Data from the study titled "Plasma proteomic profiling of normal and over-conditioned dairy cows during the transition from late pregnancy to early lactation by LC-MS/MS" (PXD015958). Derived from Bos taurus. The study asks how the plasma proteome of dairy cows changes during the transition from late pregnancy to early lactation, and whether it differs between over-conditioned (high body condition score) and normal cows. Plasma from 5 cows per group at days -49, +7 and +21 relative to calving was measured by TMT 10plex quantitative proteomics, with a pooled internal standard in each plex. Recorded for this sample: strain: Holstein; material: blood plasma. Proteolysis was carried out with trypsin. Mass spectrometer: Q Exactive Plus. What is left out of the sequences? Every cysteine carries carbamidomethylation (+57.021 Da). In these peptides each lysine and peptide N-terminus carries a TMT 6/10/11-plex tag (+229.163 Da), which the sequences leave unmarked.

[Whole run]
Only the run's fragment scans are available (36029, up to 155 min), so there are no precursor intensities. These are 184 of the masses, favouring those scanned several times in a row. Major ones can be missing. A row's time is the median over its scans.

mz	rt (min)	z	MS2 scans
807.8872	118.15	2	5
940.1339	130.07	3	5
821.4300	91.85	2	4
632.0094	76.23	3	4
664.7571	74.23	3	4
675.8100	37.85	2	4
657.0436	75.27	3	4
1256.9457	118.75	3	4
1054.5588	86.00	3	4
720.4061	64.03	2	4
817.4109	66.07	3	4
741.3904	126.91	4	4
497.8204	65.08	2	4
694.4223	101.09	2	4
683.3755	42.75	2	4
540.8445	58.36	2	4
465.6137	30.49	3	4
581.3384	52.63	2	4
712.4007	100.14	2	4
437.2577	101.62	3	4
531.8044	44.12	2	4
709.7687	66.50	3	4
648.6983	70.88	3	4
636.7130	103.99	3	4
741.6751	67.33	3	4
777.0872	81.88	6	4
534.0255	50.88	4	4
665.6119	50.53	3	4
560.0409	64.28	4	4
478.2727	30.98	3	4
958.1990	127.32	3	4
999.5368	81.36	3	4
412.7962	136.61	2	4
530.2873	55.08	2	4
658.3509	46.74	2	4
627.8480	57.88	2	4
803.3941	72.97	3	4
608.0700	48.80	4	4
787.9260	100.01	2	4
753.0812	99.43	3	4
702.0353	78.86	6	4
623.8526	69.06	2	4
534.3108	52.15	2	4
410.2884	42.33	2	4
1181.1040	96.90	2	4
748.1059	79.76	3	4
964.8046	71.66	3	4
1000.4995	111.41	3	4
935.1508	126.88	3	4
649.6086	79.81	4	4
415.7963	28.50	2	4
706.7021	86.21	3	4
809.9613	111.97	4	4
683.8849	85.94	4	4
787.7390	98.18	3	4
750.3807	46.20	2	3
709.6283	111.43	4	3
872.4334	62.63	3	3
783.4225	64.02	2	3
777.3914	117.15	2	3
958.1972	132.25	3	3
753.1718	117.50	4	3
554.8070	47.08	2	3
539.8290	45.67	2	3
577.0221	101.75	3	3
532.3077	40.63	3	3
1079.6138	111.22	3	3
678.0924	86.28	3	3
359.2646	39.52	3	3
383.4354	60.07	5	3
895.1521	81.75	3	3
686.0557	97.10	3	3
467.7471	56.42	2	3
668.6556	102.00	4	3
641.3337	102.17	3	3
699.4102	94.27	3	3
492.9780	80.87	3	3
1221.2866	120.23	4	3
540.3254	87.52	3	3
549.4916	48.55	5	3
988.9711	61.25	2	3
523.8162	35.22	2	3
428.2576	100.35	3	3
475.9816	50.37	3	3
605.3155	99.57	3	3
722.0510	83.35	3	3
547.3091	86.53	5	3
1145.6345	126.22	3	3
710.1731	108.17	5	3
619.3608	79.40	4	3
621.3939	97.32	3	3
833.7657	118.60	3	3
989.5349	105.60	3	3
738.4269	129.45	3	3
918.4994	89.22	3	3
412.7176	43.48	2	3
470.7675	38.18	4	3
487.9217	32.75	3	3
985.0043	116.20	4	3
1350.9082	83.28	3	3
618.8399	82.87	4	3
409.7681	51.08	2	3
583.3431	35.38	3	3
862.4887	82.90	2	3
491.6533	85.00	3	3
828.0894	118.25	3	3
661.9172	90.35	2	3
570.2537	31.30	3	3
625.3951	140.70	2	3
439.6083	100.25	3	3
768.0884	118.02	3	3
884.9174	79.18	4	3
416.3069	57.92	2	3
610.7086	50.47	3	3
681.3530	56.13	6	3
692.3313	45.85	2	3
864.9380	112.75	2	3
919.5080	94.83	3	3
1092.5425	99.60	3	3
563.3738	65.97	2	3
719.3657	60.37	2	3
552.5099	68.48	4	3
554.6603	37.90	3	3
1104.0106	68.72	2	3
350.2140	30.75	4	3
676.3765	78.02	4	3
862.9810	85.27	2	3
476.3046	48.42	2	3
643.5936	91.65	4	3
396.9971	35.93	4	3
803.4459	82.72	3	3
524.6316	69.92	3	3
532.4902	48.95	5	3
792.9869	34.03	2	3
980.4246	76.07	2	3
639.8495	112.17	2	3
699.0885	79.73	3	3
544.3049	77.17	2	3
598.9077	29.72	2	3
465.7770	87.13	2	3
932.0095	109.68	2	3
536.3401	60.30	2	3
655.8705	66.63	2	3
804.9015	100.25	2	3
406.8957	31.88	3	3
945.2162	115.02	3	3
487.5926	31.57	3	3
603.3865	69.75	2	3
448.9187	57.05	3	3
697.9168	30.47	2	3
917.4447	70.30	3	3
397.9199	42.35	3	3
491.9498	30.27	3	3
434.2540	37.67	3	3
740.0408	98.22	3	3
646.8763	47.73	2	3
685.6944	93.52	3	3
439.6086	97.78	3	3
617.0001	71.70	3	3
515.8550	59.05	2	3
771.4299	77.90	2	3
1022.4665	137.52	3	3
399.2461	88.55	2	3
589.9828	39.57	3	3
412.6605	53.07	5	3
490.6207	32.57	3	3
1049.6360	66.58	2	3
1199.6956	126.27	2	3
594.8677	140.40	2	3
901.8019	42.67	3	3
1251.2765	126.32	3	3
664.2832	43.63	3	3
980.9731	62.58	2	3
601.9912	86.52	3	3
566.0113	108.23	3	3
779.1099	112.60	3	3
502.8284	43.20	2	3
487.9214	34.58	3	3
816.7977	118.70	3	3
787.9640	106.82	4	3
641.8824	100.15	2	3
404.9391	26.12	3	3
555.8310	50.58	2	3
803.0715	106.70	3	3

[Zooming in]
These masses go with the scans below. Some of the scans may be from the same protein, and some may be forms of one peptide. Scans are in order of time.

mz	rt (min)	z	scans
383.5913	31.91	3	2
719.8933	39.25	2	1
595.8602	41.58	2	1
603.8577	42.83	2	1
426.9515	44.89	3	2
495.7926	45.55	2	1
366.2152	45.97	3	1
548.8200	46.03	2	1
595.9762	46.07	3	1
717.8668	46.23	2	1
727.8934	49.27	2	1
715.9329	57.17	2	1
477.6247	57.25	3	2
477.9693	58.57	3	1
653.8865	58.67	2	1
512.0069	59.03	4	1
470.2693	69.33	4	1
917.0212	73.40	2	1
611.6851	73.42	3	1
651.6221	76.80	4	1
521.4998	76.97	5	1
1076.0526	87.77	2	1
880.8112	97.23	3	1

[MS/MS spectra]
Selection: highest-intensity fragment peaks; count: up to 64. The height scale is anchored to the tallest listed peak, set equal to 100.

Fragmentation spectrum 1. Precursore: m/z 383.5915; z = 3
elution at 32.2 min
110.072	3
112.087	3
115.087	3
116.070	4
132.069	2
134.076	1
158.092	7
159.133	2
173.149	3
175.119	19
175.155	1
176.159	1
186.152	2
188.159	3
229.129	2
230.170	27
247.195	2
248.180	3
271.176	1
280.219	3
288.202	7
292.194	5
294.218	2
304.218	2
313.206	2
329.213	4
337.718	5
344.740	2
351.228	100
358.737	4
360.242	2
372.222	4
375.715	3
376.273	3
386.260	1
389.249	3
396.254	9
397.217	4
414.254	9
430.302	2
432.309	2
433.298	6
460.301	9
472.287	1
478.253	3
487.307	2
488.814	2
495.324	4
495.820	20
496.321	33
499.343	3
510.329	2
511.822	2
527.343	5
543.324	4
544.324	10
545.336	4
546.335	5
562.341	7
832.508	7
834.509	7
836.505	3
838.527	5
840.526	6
Ions assigned: nothing assigned
Possible sequences: no reliable match

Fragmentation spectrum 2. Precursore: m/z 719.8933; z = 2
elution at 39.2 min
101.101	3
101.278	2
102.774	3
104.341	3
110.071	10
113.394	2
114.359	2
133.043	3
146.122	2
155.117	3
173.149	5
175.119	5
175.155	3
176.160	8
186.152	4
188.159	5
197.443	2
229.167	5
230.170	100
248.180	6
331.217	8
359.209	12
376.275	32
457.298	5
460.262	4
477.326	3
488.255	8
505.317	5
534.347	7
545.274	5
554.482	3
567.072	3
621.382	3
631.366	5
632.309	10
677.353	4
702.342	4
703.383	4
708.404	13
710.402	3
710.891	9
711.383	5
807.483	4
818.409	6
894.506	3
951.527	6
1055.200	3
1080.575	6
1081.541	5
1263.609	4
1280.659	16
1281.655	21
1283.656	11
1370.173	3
Ions assigned:
230.170 → intact tag
331.217 → a1
359.209 → b1
376.275 → y1
460.262 → a2
477.326 → y2
488.255 → b2
534.347 → y3
545.274 → b3
621.382 → y4
632.309 → b4
708.404 → y5
710.891 → prec-H2O 2+
711.383 → prec-NH3 2+
807.483 → y6
818.409 → b6
894.506 → y7
951.527 → y8
1080.575 → y9
Possible sequences:
1) EEGSVSSGTK	confident, 99%

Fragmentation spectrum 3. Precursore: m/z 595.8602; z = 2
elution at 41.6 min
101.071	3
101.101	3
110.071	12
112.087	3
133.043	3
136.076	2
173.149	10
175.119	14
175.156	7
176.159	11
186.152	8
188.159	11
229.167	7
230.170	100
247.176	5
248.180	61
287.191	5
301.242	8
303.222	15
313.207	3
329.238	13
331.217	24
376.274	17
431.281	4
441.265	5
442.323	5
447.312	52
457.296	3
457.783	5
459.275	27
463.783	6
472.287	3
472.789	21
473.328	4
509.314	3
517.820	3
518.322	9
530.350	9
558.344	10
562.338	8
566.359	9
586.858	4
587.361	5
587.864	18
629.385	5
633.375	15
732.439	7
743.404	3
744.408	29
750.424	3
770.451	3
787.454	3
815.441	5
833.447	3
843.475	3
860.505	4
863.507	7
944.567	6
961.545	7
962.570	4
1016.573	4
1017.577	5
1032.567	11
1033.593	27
Ions assigned:
101.071 → Q immonium
230.170 → intact tag
303.222 → a1
331.217 → b1
376.274 → y1
431.281 → a2
441.265 → b2-H2O
447.312 → y2
459.275 → b2
530.350 → a3
558.344 → b3
562.338 → y3
586.858 → prec-H2O 2+
587.361 → prec-H2O 2+ isotope
629.385 → b4
633.375 → y4
732.439 → y5
744.408 → b5
787.454 → a6
815.441 → b6
843.475 → y6-NH3
860.505 → y6
Possible sequences:
1) TQVADAK	confident, 99%

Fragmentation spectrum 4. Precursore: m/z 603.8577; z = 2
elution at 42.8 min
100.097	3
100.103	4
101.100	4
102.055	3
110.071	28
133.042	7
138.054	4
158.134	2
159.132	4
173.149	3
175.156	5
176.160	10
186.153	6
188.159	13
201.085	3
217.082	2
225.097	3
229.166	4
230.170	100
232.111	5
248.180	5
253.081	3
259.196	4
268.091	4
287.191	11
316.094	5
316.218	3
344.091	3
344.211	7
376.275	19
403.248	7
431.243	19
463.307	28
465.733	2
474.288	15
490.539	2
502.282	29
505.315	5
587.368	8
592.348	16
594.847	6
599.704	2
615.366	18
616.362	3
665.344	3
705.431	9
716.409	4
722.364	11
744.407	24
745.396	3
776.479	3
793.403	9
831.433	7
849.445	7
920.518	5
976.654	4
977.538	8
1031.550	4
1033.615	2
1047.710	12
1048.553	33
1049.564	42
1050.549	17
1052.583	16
Ions assigned:
102.055 → E immonium
230.170 → intact tag
259.196 → a1
287.191 → b1
316.218 → a2
344.211 → b2
376.275 → y1
403.248 → a3
431.243 → b3
463.307 → y2
474.288 → a4
502.282 → b4
587.368 → a5
592.348 → y3
594.847 → prec-H2O 2+
615.366 → b5
705.431 → y4
716.409 → a6
744.407 → b6
776.479 → y5
831.433 → b7
920.518 → y7
Possible sequences:
1) GGSAIESK	confident, 99%

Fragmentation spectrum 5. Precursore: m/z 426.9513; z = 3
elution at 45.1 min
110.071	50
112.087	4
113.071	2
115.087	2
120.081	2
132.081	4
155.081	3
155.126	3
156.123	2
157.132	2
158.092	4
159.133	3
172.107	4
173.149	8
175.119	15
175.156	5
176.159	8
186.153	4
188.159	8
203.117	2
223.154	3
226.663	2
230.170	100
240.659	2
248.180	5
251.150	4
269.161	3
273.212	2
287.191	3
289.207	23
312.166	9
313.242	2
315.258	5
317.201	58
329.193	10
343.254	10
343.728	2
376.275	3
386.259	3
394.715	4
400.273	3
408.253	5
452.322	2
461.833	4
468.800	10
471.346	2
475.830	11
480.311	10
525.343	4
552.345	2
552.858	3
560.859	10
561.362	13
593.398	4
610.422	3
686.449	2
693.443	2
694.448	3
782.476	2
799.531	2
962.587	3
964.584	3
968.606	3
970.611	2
Ions assigned:
110.071 → H immonium
112.087 → R-NH3 immonium
158.092 → y1-NH3
175.119 → y1
230.170 → intact tag
240.659 → b2 2+
312.166 → y3-NH3
315.258 → a1
329.193 → y3
343.254 → b1
343.728 → y4 2+
400.273 → y5 2+
468.800 → y6 2+
475.830 → b4 2+
480.311 → b2
593.398 → b3
686.449 → y4
799.531 → y5
Possible sequences:
1) LHLKPGR	confident, 98%

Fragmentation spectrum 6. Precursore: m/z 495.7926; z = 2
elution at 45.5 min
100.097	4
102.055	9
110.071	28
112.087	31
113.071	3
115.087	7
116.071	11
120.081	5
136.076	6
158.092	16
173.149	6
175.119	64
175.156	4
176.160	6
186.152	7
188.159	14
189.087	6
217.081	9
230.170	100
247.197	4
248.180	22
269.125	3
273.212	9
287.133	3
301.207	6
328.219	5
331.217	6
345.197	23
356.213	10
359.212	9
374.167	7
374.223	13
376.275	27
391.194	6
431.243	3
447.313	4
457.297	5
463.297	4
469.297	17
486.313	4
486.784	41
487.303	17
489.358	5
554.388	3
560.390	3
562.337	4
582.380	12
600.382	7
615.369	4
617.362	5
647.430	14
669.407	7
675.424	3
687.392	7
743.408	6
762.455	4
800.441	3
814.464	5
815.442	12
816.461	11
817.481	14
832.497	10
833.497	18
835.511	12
Ions assigned: nothing assigned
Possible sequences: unassigned

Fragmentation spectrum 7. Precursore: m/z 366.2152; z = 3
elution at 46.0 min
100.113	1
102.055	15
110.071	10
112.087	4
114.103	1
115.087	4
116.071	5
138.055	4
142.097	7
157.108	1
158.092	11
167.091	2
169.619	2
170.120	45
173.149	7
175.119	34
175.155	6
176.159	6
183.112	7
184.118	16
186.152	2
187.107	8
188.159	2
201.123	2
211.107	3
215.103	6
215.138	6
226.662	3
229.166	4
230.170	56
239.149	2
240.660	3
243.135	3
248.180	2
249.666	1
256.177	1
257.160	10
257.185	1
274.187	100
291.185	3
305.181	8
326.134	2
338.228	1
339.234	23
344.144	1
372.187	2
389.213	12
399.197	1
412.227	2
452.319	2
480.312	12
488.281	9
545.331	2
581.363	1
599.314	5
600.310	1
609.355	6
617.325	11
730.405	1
Ions assigned:
102.055 → E immonium
110.071 → H immonium
112.087 → R-NH3 immonium
157.108 → y1-H2O
158.092 → y1-NH3
175.119 → y1
184.118 → b1 2+
187.107 → internal VD-CO
215.103 → internal VD
215.138 → internal LE-CO
230.170 → intact tag
240.660 → b2 2+
243.135 → internal LE
256.177 → y2-H2O
257.160 → y2-NH3
274.187 → y2
305.181 → b3 2+
326.134 → internal EVD-H2O
339.234 → a1
344.144 → internal EVD
372.187 → y3-NH3
389.213 → y3
412.227 → b5 2+
452.319 → a2
480.312 → b2
488.281 → y4
581.363 → a3
599.314 → y5-H2O
609.355 → b3
617.325 → y5
730.405 → y6
Possible sequences:
1) HLEVDVR	confident, 99%

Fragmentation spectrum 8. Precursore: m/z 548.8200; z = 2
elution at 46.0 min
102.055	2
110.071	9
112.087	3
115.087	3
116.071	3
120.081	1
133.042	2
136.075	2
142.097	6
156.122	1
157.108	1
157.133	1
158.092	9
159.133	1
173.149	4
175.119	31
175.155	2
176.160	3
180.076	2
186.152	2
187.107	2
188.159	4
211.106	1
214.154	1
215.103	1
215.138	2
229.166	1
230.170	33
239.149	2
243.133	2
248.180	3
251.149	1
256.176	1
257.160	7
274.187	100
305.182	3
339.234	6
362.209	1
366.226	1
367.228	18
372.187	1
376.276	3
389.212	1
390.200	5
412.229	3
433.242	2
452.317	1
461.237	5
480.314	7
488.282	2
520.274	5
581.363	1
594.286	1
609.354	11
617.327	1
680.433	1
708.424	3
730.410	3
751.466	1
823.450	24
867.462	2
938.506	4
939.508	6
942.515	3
Same neutral mass as scan 7, in a different charge state and at about the same time. Recurring here: scan 7's b3, b5 2+, y1, y2, y3, y4, y5 and y6.
Ions assigned:
102.055 → E immonium
110.071 → H immonium
112.087 → R-NH3 immonium
157.108 → y1-H2O
158.092 → y1-NH3
175.119 → y1
187.107 → internal VD-CO
215.103 → internal VD
215.138 → internal LE-CO
230.170 → intact tag
243.133 → internal LE
256.176 → y2-H2O
257.160 → y2-NH3
274.187 → y2
339.234 → a1
367.228 → b1
372.187 → y3-NH3
389.212 → y3
412.229 → b5 2+
452.317 → a2
480.314 → b2
488.282 → y4
581.363 → a3
609.354 → b3
617.327 → y5
680.433 → a4
708.424 → b4
730.410 → y6
823.450 → b5
Possible sequences:
1) HLEVDVR	confident, 99%

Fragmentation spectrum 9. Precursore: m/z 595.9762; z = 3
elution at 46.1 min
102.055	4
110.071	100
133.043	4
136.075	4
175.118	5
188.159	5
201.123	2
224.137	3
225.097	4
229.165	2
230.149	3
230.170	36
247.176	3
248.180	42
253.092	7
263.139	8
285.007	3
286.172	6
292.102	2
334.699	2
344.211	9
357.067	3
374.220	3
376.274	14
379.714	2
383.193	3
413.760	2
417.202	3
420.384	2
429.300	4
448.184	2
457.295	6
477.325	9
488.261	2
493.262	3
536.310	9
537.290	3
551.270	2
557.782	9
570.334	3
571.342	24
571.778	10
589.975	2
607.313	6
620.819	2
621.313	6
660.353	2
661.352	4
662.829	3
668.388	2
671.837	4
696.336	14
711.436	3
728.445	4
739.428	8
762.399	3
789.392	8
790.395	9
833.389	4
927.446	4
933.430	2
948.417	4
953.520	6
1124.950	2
Ions assigned:
110.071 → H immonium
133.043 → C(cam) immonium
225.097 → internal DH-CO
230.170 → intact tag
253.092 → internal DH
344.211 → b1
376.274 → y1
383.193 → internal PAVD
417.202 → y4 2+
429.300 → a2
457.295 → b2
536.310 → y2
571.342 → b3
589.975 → prec-H2O 3+
668.388 → b4
696.336 → y3
711.436 → a5
739.428 → b5
833.389 → y4
948.417 → y5
953.520 → b7
Possible sequences:
1) NINPAVDHCCK	confident, 99%

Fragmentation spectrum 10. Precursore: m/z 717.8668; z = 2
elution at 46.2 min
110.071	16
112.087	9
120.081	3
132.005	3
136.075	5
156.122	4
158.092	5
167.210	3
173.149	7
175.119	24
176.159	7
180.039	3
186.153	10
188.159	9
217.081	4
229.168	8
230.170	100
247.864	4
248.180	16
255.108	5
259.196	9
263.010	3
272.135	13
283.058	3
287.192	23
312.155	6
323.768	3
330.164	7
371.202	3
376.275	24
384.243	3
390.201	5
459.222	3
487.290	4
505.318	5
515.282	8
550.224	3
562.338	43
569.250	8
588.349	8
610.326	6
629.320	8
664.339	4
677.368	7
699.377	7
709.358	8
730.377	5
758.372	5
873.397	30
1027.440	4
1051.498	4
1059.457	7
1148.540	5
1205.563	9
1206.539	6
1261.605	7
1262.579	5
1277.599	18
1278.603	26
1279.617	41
Ions assigned:
230.170 → intact tag
259.196 → a1
287.192 → b1
376.275 → y1
384.243 → b2
487.290 → a3
505.318 → y2
515.282 → b3
562.338 → y3
629.320 → b4
677.368 → y4
709.358 → prec-NH3 2+
730.377 → a5
758.372 → b5
873.397 → b6
1051.498 → y7
1059.457 → b8
1148.540 → y8
Possible sequences:
1) GPMNEDGEK	leaning, 75%
2) other	doubtful, 25%

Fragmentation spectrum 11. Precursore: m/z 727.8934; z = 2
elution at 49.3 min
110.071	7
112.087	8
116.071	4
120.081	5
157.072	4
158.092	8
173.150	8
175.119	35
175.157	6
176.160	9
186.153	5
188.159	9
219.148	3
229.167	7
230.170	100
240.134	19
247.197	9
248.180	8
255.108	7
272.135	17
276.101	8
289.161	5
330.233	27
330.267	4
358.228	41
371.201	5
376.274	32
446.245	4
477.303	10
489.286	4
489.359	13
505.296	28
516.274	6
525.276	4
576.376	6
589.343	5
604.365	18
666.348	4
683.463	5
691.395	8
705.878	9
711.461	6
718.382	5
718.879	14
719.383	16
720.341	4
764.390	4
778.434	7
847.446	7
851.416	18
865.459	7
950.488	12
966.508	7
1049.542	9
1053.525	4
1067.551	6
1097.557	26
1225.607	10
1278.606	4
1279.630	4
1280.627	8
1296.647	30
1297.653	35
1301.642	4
Ions assigned:
112.087 → R-NH3 immonium
120.081 → F immonium
158.092 → y1-NH3
175.119 → y1
230.170 → intact tag
272.135 → y2-NH3
289.161 → y2
330.233 → a1
358.228 → b1
371.201 → y3-NH3
477.303 → a2
505.296 → b2
604.365 → b3
691.395 → b4
719.383 → prec-NH3 2+
764.390 → y7
778.434 → b5
847.446 → b6-H2O
851.416 → y8
865.459 → b6
950.488 → y9
966.508 → b7
1049.542 → b8-H2O
1067.551 → b8
1097.557 → y10
Possible sequences:
1) QFVSSSTTVNR	confident, 99%

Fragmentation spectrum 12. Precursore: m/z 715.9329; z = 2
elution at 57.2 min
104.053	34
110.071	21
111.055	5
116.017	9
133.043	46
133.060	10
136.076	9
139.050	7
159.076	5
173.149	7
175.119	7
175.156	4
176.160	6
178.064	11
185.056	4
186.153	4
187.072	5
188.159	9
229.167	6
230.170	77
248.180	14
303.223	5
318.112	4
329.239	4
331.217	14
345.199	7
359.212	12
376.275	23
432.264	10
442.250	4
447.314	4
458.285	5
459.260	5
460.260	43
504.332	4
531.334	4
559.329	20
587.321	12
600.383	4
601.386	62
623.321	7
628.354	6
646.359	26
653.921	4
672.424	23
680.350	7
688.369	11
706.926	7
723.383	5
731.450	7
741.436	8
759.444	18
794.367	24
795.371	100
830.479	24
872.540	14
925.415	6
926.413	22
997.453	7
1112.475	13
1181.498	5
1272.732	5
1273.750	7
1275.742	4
Ions assigned:
230.170 → intact tag
303.223 → a1
331.217 → b1
376.275 → y1
432.264 → a2
442.250 → b2-H2O
447.314 → y2
460.260 → b2
504.332 → y3
531.334 → a3
559.329 → b3
601.386 → y4
628.354 → b4-H2O
646.359 → b4
672.424 → y5
706.926 → prec-H2O 2+
731.450 → a5
741.436 → b5-H2O
759.444 → b5
830.479 → b6
872.540 → y7
Possible sequences:
1) TEVSIAPGAK	confident, 99%

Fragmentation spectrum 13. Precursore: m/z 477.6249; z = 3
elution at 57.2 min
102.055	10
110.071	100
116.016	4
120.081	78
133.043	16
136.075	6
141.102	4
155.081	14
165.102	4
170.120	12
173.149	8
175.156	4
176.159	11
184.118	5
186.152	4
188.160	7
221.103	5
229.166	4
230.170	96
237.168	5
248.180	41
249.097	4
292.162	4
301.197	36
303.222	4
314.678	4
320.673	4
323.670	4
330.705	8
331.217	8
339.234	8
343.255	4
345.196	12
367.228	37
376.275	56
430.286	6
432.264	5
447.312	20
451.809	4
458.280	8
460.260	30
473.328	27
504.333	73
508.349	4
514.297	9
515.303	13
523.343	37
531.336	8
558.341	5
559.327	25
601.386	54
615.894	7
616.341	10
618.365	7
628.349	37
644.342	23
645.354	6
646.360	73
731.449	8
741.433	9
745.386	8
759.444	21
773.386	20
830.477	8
The same neutral mass as scan 12, in a different charge state and at about the same time. Recurring here: scan 12's b3, b4, b5, b6, y1, y2, y3 and y4.
Ions assigned:
102.055 → E immonium
230.170 → intact tag
301.197 → y4 2+
303.222 → a1
331.217 → b1
376.275 → y1
430.286 → y2-NH3
432.264 → a2
447.312 → y2
460.260 → b2
504.333 → y3
531.336 → a3
559.327 → b3
601.386 → y4
618.365 → a4
628.349 → b4-H2O
646.360 → b4
731.449 → a5
741.433 → b5-H2O
759.444 → b5
830.477 → b6
Possible sequences:
1) TEVSIAPGAK	confident, 99%

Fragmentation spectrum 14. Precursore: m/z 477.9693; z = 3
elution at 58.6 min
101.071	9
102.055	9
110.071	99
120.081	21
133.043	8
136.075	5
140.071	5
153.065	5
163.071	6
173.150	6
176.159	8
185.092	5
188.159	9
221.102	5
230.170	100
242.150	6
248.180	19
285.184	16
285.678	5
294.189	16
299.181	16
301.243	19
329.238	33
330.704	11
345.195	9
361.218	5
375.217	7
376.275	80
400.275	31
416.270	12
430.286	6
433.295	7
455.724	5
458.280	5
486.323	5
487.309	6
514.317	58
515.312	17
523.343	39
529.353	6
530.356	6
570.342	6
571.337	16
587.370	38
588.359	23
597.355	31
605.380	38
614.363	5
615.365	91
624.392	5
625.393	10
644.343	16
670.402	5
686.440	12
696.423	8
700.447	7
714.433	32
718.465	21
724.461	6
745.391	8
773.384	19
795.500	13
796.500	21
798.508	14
Ions assigned:
101.071 → Q immonium
230.170 → intact tag
242.150 → internal IQ
294.189 → y3-H2O 2+
301.243 → a1
329.238 → b1
376.275 → y1
400.275 → b2
486.323 → a3
514.317 → b3
587.370 → y3-H2O
588.359 → y3-NH3
597.355 → b4-H2O
605.380 → y3
615.365 → b4
686.440 → a5
696.423 → b5-H2O
700.447 → y4-H2O
714.433 → b5
718.465 → y4
Possible sequences:
1) VANTVIQTK	confident, 98%

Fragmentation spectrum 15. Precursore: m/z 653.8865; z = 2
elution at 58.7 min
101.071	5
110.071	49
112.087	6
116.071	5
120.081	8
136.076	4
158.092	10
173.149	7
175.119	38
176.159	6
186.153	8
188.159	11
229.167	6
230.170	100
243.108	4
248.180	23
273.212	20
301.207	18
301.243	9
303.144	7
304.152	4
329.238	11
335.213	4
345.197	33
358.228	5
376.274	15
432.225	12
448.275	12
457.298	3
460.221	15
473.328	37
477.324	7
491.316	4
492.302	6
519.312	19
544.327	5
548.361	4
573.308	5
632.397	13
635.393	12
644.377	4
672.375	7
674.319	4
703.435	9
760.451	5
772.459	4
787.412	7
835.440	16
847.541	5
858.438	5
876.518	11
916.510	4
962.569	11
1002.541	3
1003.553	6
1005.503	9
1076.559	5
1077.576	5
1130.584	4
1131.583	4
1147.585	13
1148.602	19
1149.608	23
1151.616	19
Ions assigned:
230.170 → intact tag
345.197 → b1
376.274 → y1
432.225 → a2
460.221 → b2
477.324 → y2
548.361 → y3
573.308 → b3
635.393 → y4
644.377 → a4
672.375 → b4
847.541 → y6
962.569 → y7
Possible sequences:
1) N[Deamidated]DLVSATK	confident, 99%

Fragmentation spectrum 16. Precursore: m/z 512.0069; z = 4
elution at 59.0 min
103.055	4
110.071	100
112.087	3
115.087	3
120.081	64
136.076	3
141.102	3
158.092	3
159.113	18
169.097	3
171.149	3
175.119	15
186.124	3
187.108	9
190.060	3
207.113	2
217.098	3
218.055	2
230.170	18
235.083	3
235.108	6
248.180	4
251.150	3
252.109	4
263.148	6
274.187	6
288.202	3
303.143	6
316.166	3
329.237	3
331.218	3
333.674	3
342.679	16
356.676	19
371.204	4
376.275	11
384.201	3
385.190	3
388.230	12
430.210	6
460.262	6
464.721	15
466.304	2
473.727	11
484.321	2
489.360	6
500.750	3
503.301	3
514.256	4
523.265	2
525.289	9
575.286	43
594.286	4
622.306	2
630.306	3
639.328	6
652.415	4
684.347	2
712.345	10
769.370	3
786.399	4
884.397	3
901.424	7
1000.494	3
Ions assigned:
110.071 → H immonium
112.087 → R-NH3 immonium
120.081 → F immonium
158.092 → y1-NH3
159.113 → internal SV-CO
169.097 → internal SV-H2O
175.119 → y1
187.108 → internal SV
207.113 → internal FS-CO
217.098 → internal FS-H2O
230.170 → intact tag
235.108 → internal FS
252.109 → internal NH
263.148 → y4 2+
274.187 → y2
331.218 → b1
356.676 → b4 2+
371.204 → y3-NH3
385.190 → y6-NH3 2+
388.230 → y3
430.210 → b5 2+
460.262 → b2
464.721 → b6-H2O 2+
473.727 → b6 2+
500.750 → y8 2+
514.256 → b7-H2O 2+
523.265 → b7 2+
525.289 → y4
575.286 → b3
622.306 → y5-NH3
630.306 → b9 2+
639.328 → y5
684.347 → a4
712.345 → b4
769.370 → y6-NH3
786.399 → y6
884.397 → y7-NH3
901.424 → y7
1000.494 → y8
Possible sequences:
1) TEDHFSVVDFNHNVR	confident, 99%

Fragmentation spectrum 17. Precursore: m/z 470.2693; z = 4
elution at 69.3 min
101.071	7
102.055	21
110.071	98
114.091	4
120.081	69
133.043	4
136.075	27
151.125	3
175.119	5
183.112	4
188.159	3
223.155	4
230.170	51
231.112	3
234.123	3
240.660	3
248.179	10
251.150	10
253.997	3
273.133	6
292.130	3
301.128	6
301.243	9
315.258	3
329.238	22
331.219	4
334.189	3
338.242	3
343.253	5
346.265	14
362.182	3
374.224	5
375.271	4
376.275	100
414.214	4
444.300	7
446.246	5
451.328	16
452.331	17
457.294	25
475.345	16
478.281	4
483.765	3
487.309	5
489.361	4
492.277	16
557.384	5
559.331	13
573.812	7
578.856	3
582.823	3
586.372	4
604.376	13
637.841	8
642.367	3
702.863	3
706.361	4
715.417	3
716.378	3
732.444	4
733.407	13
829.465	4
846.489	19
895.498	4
Ions assigned:
101.071 → Q immonium
102.055 → E immonium
110.071 → H immonium
120.081 → F immonium
136.075 → Y immonium
223.155 → internal LH-CO
230.170 → intact tag
251.150 → internal LH
273.133 → internal HY-CO
292.130 → internal YQ
301.128 → internal HY
301.243 → a1
329.238 → b1
376.275 → y1
414.214 → internal LHY
457.294 → b2
475.345 → y2
483.765 → b6-NH3 2+
492.277 → b6 2+
573.812 → b7 2+
586.372 → y3-H2O
637.841 → b8 2+
702.863 → y9-NH3 2+
715.417 → y4-NH3
716.378 → b4-NH3
732.444 → y4
733.407 → b4
829.465 → b5-NH3
846.489 → b5
895.498 → y5
Possible sequences:
1) VQFELHYQEVK	confident, 99%

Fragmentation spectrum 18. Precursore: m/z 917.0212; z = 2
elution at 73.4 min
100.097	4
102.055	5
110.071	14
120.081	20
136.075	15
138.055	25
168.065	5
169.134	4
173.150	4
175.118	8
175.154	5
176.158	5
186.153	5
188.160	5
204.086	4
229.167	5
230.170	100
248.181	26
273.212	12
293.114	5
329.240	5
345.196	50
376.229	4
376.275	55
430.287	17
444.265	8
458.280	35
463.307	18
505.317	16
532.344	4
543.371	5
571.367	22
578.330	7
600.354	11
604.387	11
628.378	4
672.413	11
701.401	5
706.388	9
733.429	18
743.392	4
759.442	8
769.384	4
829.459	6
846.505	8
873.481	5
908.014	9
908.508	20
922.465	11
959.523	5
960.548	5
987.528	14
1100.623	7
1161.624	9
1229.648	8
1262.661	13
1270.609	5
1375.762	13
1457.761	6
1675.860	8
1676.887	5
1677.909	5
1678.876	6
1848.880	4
Ions assigned:
102.055 → E immonium
230.170 → intact tag
345.196 → b1
376.275 → y1
430.287 → a2
458.280 → b2
505.317 → y2
543.371 → a3
571.367 → b3
604.387 → y3
672.413 → b4
733.429 → y4
759.442 → b5
846.505 → y5
873.481 → b6
908.014 → prec-H2O 2+
908.508 → prec-NH3 2+
960.548 → y6
987.528 → b7
1100.623 → b8
1161.624 → y8
1229.648 → b9
1262.661 → y9
1375.762 → y10
1457.761 → b11
Possible sequences:
1) DILTSNNIEVEK	confident, 99%

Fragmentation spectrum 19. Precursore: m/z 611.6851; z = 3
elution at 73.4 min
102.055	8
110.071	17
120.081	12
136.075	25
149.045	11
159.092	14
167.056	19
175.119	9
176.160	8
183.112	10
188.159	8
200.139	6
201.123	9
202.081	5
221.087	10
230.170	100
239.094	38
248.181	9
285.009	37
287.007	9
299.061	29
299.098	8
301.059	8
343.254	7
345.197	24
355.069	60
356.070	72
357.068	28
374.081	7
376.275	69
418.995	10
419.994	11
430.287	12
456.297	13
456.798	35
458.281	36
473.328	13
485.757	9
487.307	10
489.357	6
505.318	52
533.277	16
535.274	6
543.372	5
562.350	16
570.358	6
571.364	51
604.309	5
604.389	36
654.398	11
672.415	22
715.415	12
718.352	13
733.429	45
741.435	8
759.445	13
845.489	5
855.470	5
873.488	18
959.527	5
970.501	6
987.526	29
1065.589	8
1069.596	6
The same neutral mass as scan 18, in a different charge state and at about the same time. The peaks in common include scan 18's b4, b5, b6, b7, y1, y2, y3 and y4.
Ions assigned:
102.055 → E immonium
230.170 → intact tag
345.197 → b1
376.275 → y1
430.287 → a2
458.281 → b2
487.307 → y2-H2O
505.318 → y2
543.372 → a3
571.364 → b3
604.389 → y3
654.398 → b4-H2O
672.415 → b4
715.415 → y4-H2O
733.429 → y4
741.435 → b5-H2O
759.445 → b5
845.489 → a6
855.470 → b6-H2O
873.488 → b6
970.501 → b7-NH3
987.526 → b7
Possible sequences:
1) DILTSNNIEVEK	confident, 99%

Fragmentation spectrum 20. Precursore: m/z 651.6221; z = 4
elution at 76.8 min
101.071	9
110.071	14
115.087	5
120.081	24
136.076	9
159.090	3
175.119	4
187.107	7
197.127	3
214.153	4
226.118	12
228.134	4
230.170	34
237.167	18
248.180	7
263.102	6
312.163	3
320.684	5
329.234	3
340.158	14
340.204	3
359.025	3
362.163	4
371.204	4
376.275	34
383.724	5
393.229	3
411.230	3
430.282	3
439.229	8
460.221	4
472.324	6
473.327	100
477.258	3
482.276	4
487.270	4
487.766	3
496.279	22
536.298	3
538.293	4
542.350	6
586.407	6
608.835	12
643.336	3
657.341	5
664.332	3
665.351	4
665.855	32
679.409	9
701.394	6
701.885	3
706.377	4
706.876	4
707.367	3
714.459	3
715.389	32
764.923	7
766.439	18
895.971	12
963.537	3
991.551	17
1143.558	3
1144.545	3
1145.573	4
Ions assigned:
101.071 → Q immonium
110.071 → H immonium
120.081 → F immonium
226.118 → internal PQ
228.134 → internal VQ
230.170 → intact tag
237.167 → y2 2+
263.102 → internal FD
329.234 → b1
340.158 → internal PQN
340.204 → b4 2+
376.275 → y1
383.724 → b5 2+
439.229 → internal PQNV
473.327 → y2
487.270 → b7-H2O 2+
487.766 → b7-NH3 2+
496.279 → b7 2+
538.293 → internal PQNVV
542.350 → b3
586.407 → y3
608.835 → b9 2+
657.341 → b10-NH3 2+
665.855 → b10 2+
679.409 → b4
706.876 → b11-NH3 2+
715.389 → b11 2+
764.923 → b12 2+
766.439 → b5
895.971 → b14 2+
991.551 → b7
Possible sequences:
1) VVNHSPQPQNVVFDVQIPK	confident, 99%

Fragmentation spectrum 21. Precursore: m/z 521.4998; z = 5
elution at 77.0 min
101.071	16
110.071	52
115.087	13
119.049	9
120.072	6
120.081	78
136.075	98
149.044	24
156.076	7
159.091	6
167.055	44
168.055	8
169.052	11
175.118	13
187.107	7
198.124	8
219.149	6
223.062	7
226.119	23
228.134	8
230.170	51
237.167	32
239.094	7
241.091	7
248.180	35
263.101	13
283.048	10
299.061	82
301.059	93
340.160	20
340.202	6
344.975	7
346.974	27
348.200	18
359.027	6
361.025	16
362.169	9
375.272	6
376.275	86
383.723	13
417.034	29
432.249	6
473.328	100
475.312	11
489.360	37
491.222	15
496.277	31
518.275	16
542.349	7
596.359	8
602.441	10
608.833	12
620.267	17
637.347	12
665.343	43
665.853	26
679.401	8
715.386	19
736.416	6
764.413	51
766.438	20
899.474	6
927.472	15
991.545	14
The same neutral mass as scan 20, in a different charge state and at about the same time. Recurring here: scan 20's b7, b7 2+, b9 2+, b10 2+, b11 2+, y1, y2 and y2 2+.
Ions assigned:
101.071 → Q immonium
110.071 → H immonium
120.081 → F immonium
230.170 → intact tag
237.167 → y2 2+
340.160 → internal PQN
340.202 → b4 2+
362.169 → internal VFD
376.275 → y1
383.723 → b5 2+
432.249 → b6 2+
473.328 → y2
496.277 → b7 2+
542.349 → b3
608.833 → b9 2+
665.853 → b10 2+
679.401 → b4
715.386 → b11 2+
766.438 → b5
991.545 → b7
Possible sequences:
1) VVNHSPQPQNVVFDVQIPK	confident, 99%

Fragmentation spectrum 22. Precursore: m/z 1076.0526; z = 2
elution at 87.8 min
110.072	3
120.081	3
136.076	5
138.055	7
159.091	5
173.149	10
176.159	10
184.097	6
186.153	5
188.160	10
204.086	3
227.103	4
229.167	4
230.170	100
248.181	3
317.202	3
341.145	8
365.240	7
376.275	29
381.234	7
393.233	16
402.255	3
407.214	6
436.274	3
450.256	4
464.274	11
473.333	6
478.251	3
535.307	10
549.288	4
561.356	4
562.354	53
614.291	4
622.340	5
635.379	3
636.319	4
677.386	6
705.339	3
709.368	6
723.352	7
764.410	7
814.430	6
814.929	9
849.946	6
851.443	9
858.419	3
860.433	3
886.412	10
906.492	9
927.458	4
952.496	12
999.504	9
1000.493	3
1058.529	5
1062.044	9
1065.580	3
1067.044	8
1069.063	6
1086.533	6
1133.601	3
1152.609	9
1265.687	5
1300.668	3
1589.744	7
Ions assigned:
136.076 → Y immonium
159.091 → W immonium
230.170 → intact tag
365.240 → a1
376.275 → y1
393.233 → b1
436.274 → a2
464.274 → b2
535.307 → b3
562.354 → y2
622.340 → b4
677.386 → y3
709.368 → b5
764.410 → y4
1058.529 → b8
1067.044 → prec-H2O 2+
1589.744 → b13
Possible sequences:
1) YAASSYVSLTDSDWK	leaning, 75%
2) other	doubtful, 25%

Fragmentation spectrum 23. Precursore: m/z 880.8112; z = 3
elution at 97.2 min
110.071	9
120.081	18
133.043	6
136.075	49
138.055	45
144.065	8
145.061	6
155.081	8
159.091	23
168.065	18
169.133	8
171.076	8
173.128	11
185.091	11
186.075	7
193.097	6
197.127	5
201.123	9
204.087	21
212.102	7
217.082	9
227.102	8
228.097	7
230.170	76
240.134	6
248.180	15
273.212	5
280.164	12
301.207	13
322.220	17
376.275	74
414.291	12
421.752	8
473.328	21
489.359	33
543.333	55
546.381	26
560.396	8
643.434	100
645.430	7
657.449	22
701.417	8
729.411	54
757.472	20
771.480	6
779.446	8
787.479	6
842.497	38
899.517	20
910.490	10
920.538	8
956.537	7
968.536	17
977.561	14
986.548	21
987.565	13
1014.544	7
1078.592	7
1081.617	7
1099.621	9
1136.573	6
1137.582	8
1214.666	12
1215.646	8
Ions assigned:
120.081 → F immonium
159.091 → W immonium
230.170 → intact tag
273.212 → a1
301.207 → b1
376.275 → y1
414.291 → b2
489.359 → y2
543.333 → b3
560.396 → y3
657.449 → y4
701.417 → a4
729.411 → b4
842.497 → b5
899.517 → b6
968.536 → b7-H2O
986.548 → b7
Possible sequences:
1) ALEWLGSTWSFGSAFNPALK	confident, 99%

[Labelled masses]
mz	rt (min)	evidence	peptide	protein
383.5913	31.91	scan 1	unknown	-
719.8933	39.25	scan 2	EEGSVSSGTK	FGA
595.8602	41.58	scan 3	TQVADAK	ITIH2
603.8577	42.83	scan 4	GGSAIESK	FGA
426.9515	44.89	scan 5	LHLKPGR	ITIH2
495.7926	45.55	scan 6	unknown	-
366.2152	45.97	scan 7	HLEVDVR	ITIH2
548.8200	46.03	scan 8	HLEVDVR	ITIH2
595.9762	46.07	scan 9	NINPAVDHCCK	AFM
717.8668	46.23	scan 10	GPMNEDGEK (uncertain)	-
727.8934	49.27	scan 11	QFVSSSTTVNR	FGA
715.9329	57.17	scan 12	TEVSIAPGAK	ITIH2
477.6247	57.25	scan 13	TEVSIAPGAK	ITIH2
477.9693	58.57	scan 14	VANTVIQTK	ITIH2
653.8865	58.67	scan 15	N[Deamidated]DLVSATK	ITIH2
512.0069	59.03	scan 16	TEDHFSVVDFNHNVR	ITIH2
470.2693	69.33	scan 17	VQFELHYQEVK	ITIH2
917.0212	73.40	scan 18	DILTSNNIEVEK	APOD
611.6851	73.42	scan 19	DILTSNNIEVEK	APOD
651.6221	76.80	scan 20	VVNHSPQPQNVVFDVQIPK	ITIH2
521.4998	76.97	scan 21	VVNHSPQPQNVVFDVQIPK	ITIH2
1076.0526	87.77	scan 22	YAASSYVSLTDSDWK (uncertain)	-
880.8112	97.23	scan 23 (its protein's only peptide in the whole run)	ALEWLGSTWSFGSAFNPALK	Ig heavy chain variable region (A0A6B9SDP2) (rests on one peptide)

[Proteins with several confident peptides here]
- Scans 2, 4 and 11: 3 peptides of Fibrinogen alpha chain (FGA, P02672). These scans cover residues 410-419 and 550-568 of its 615 residues.
- Scans 3, 5, 7, 8, 12, 13, 14, 15, 16, 17, 20 and 21: 9 peptides of Inter-alpha-trypsin inhibitor heavy chain 2 (ITIH2, A0AAA9RW75). These scans cover residues 158-185, 240-260, 271-277, 281-287, 415-429 and 433-447 of its 1019 residues.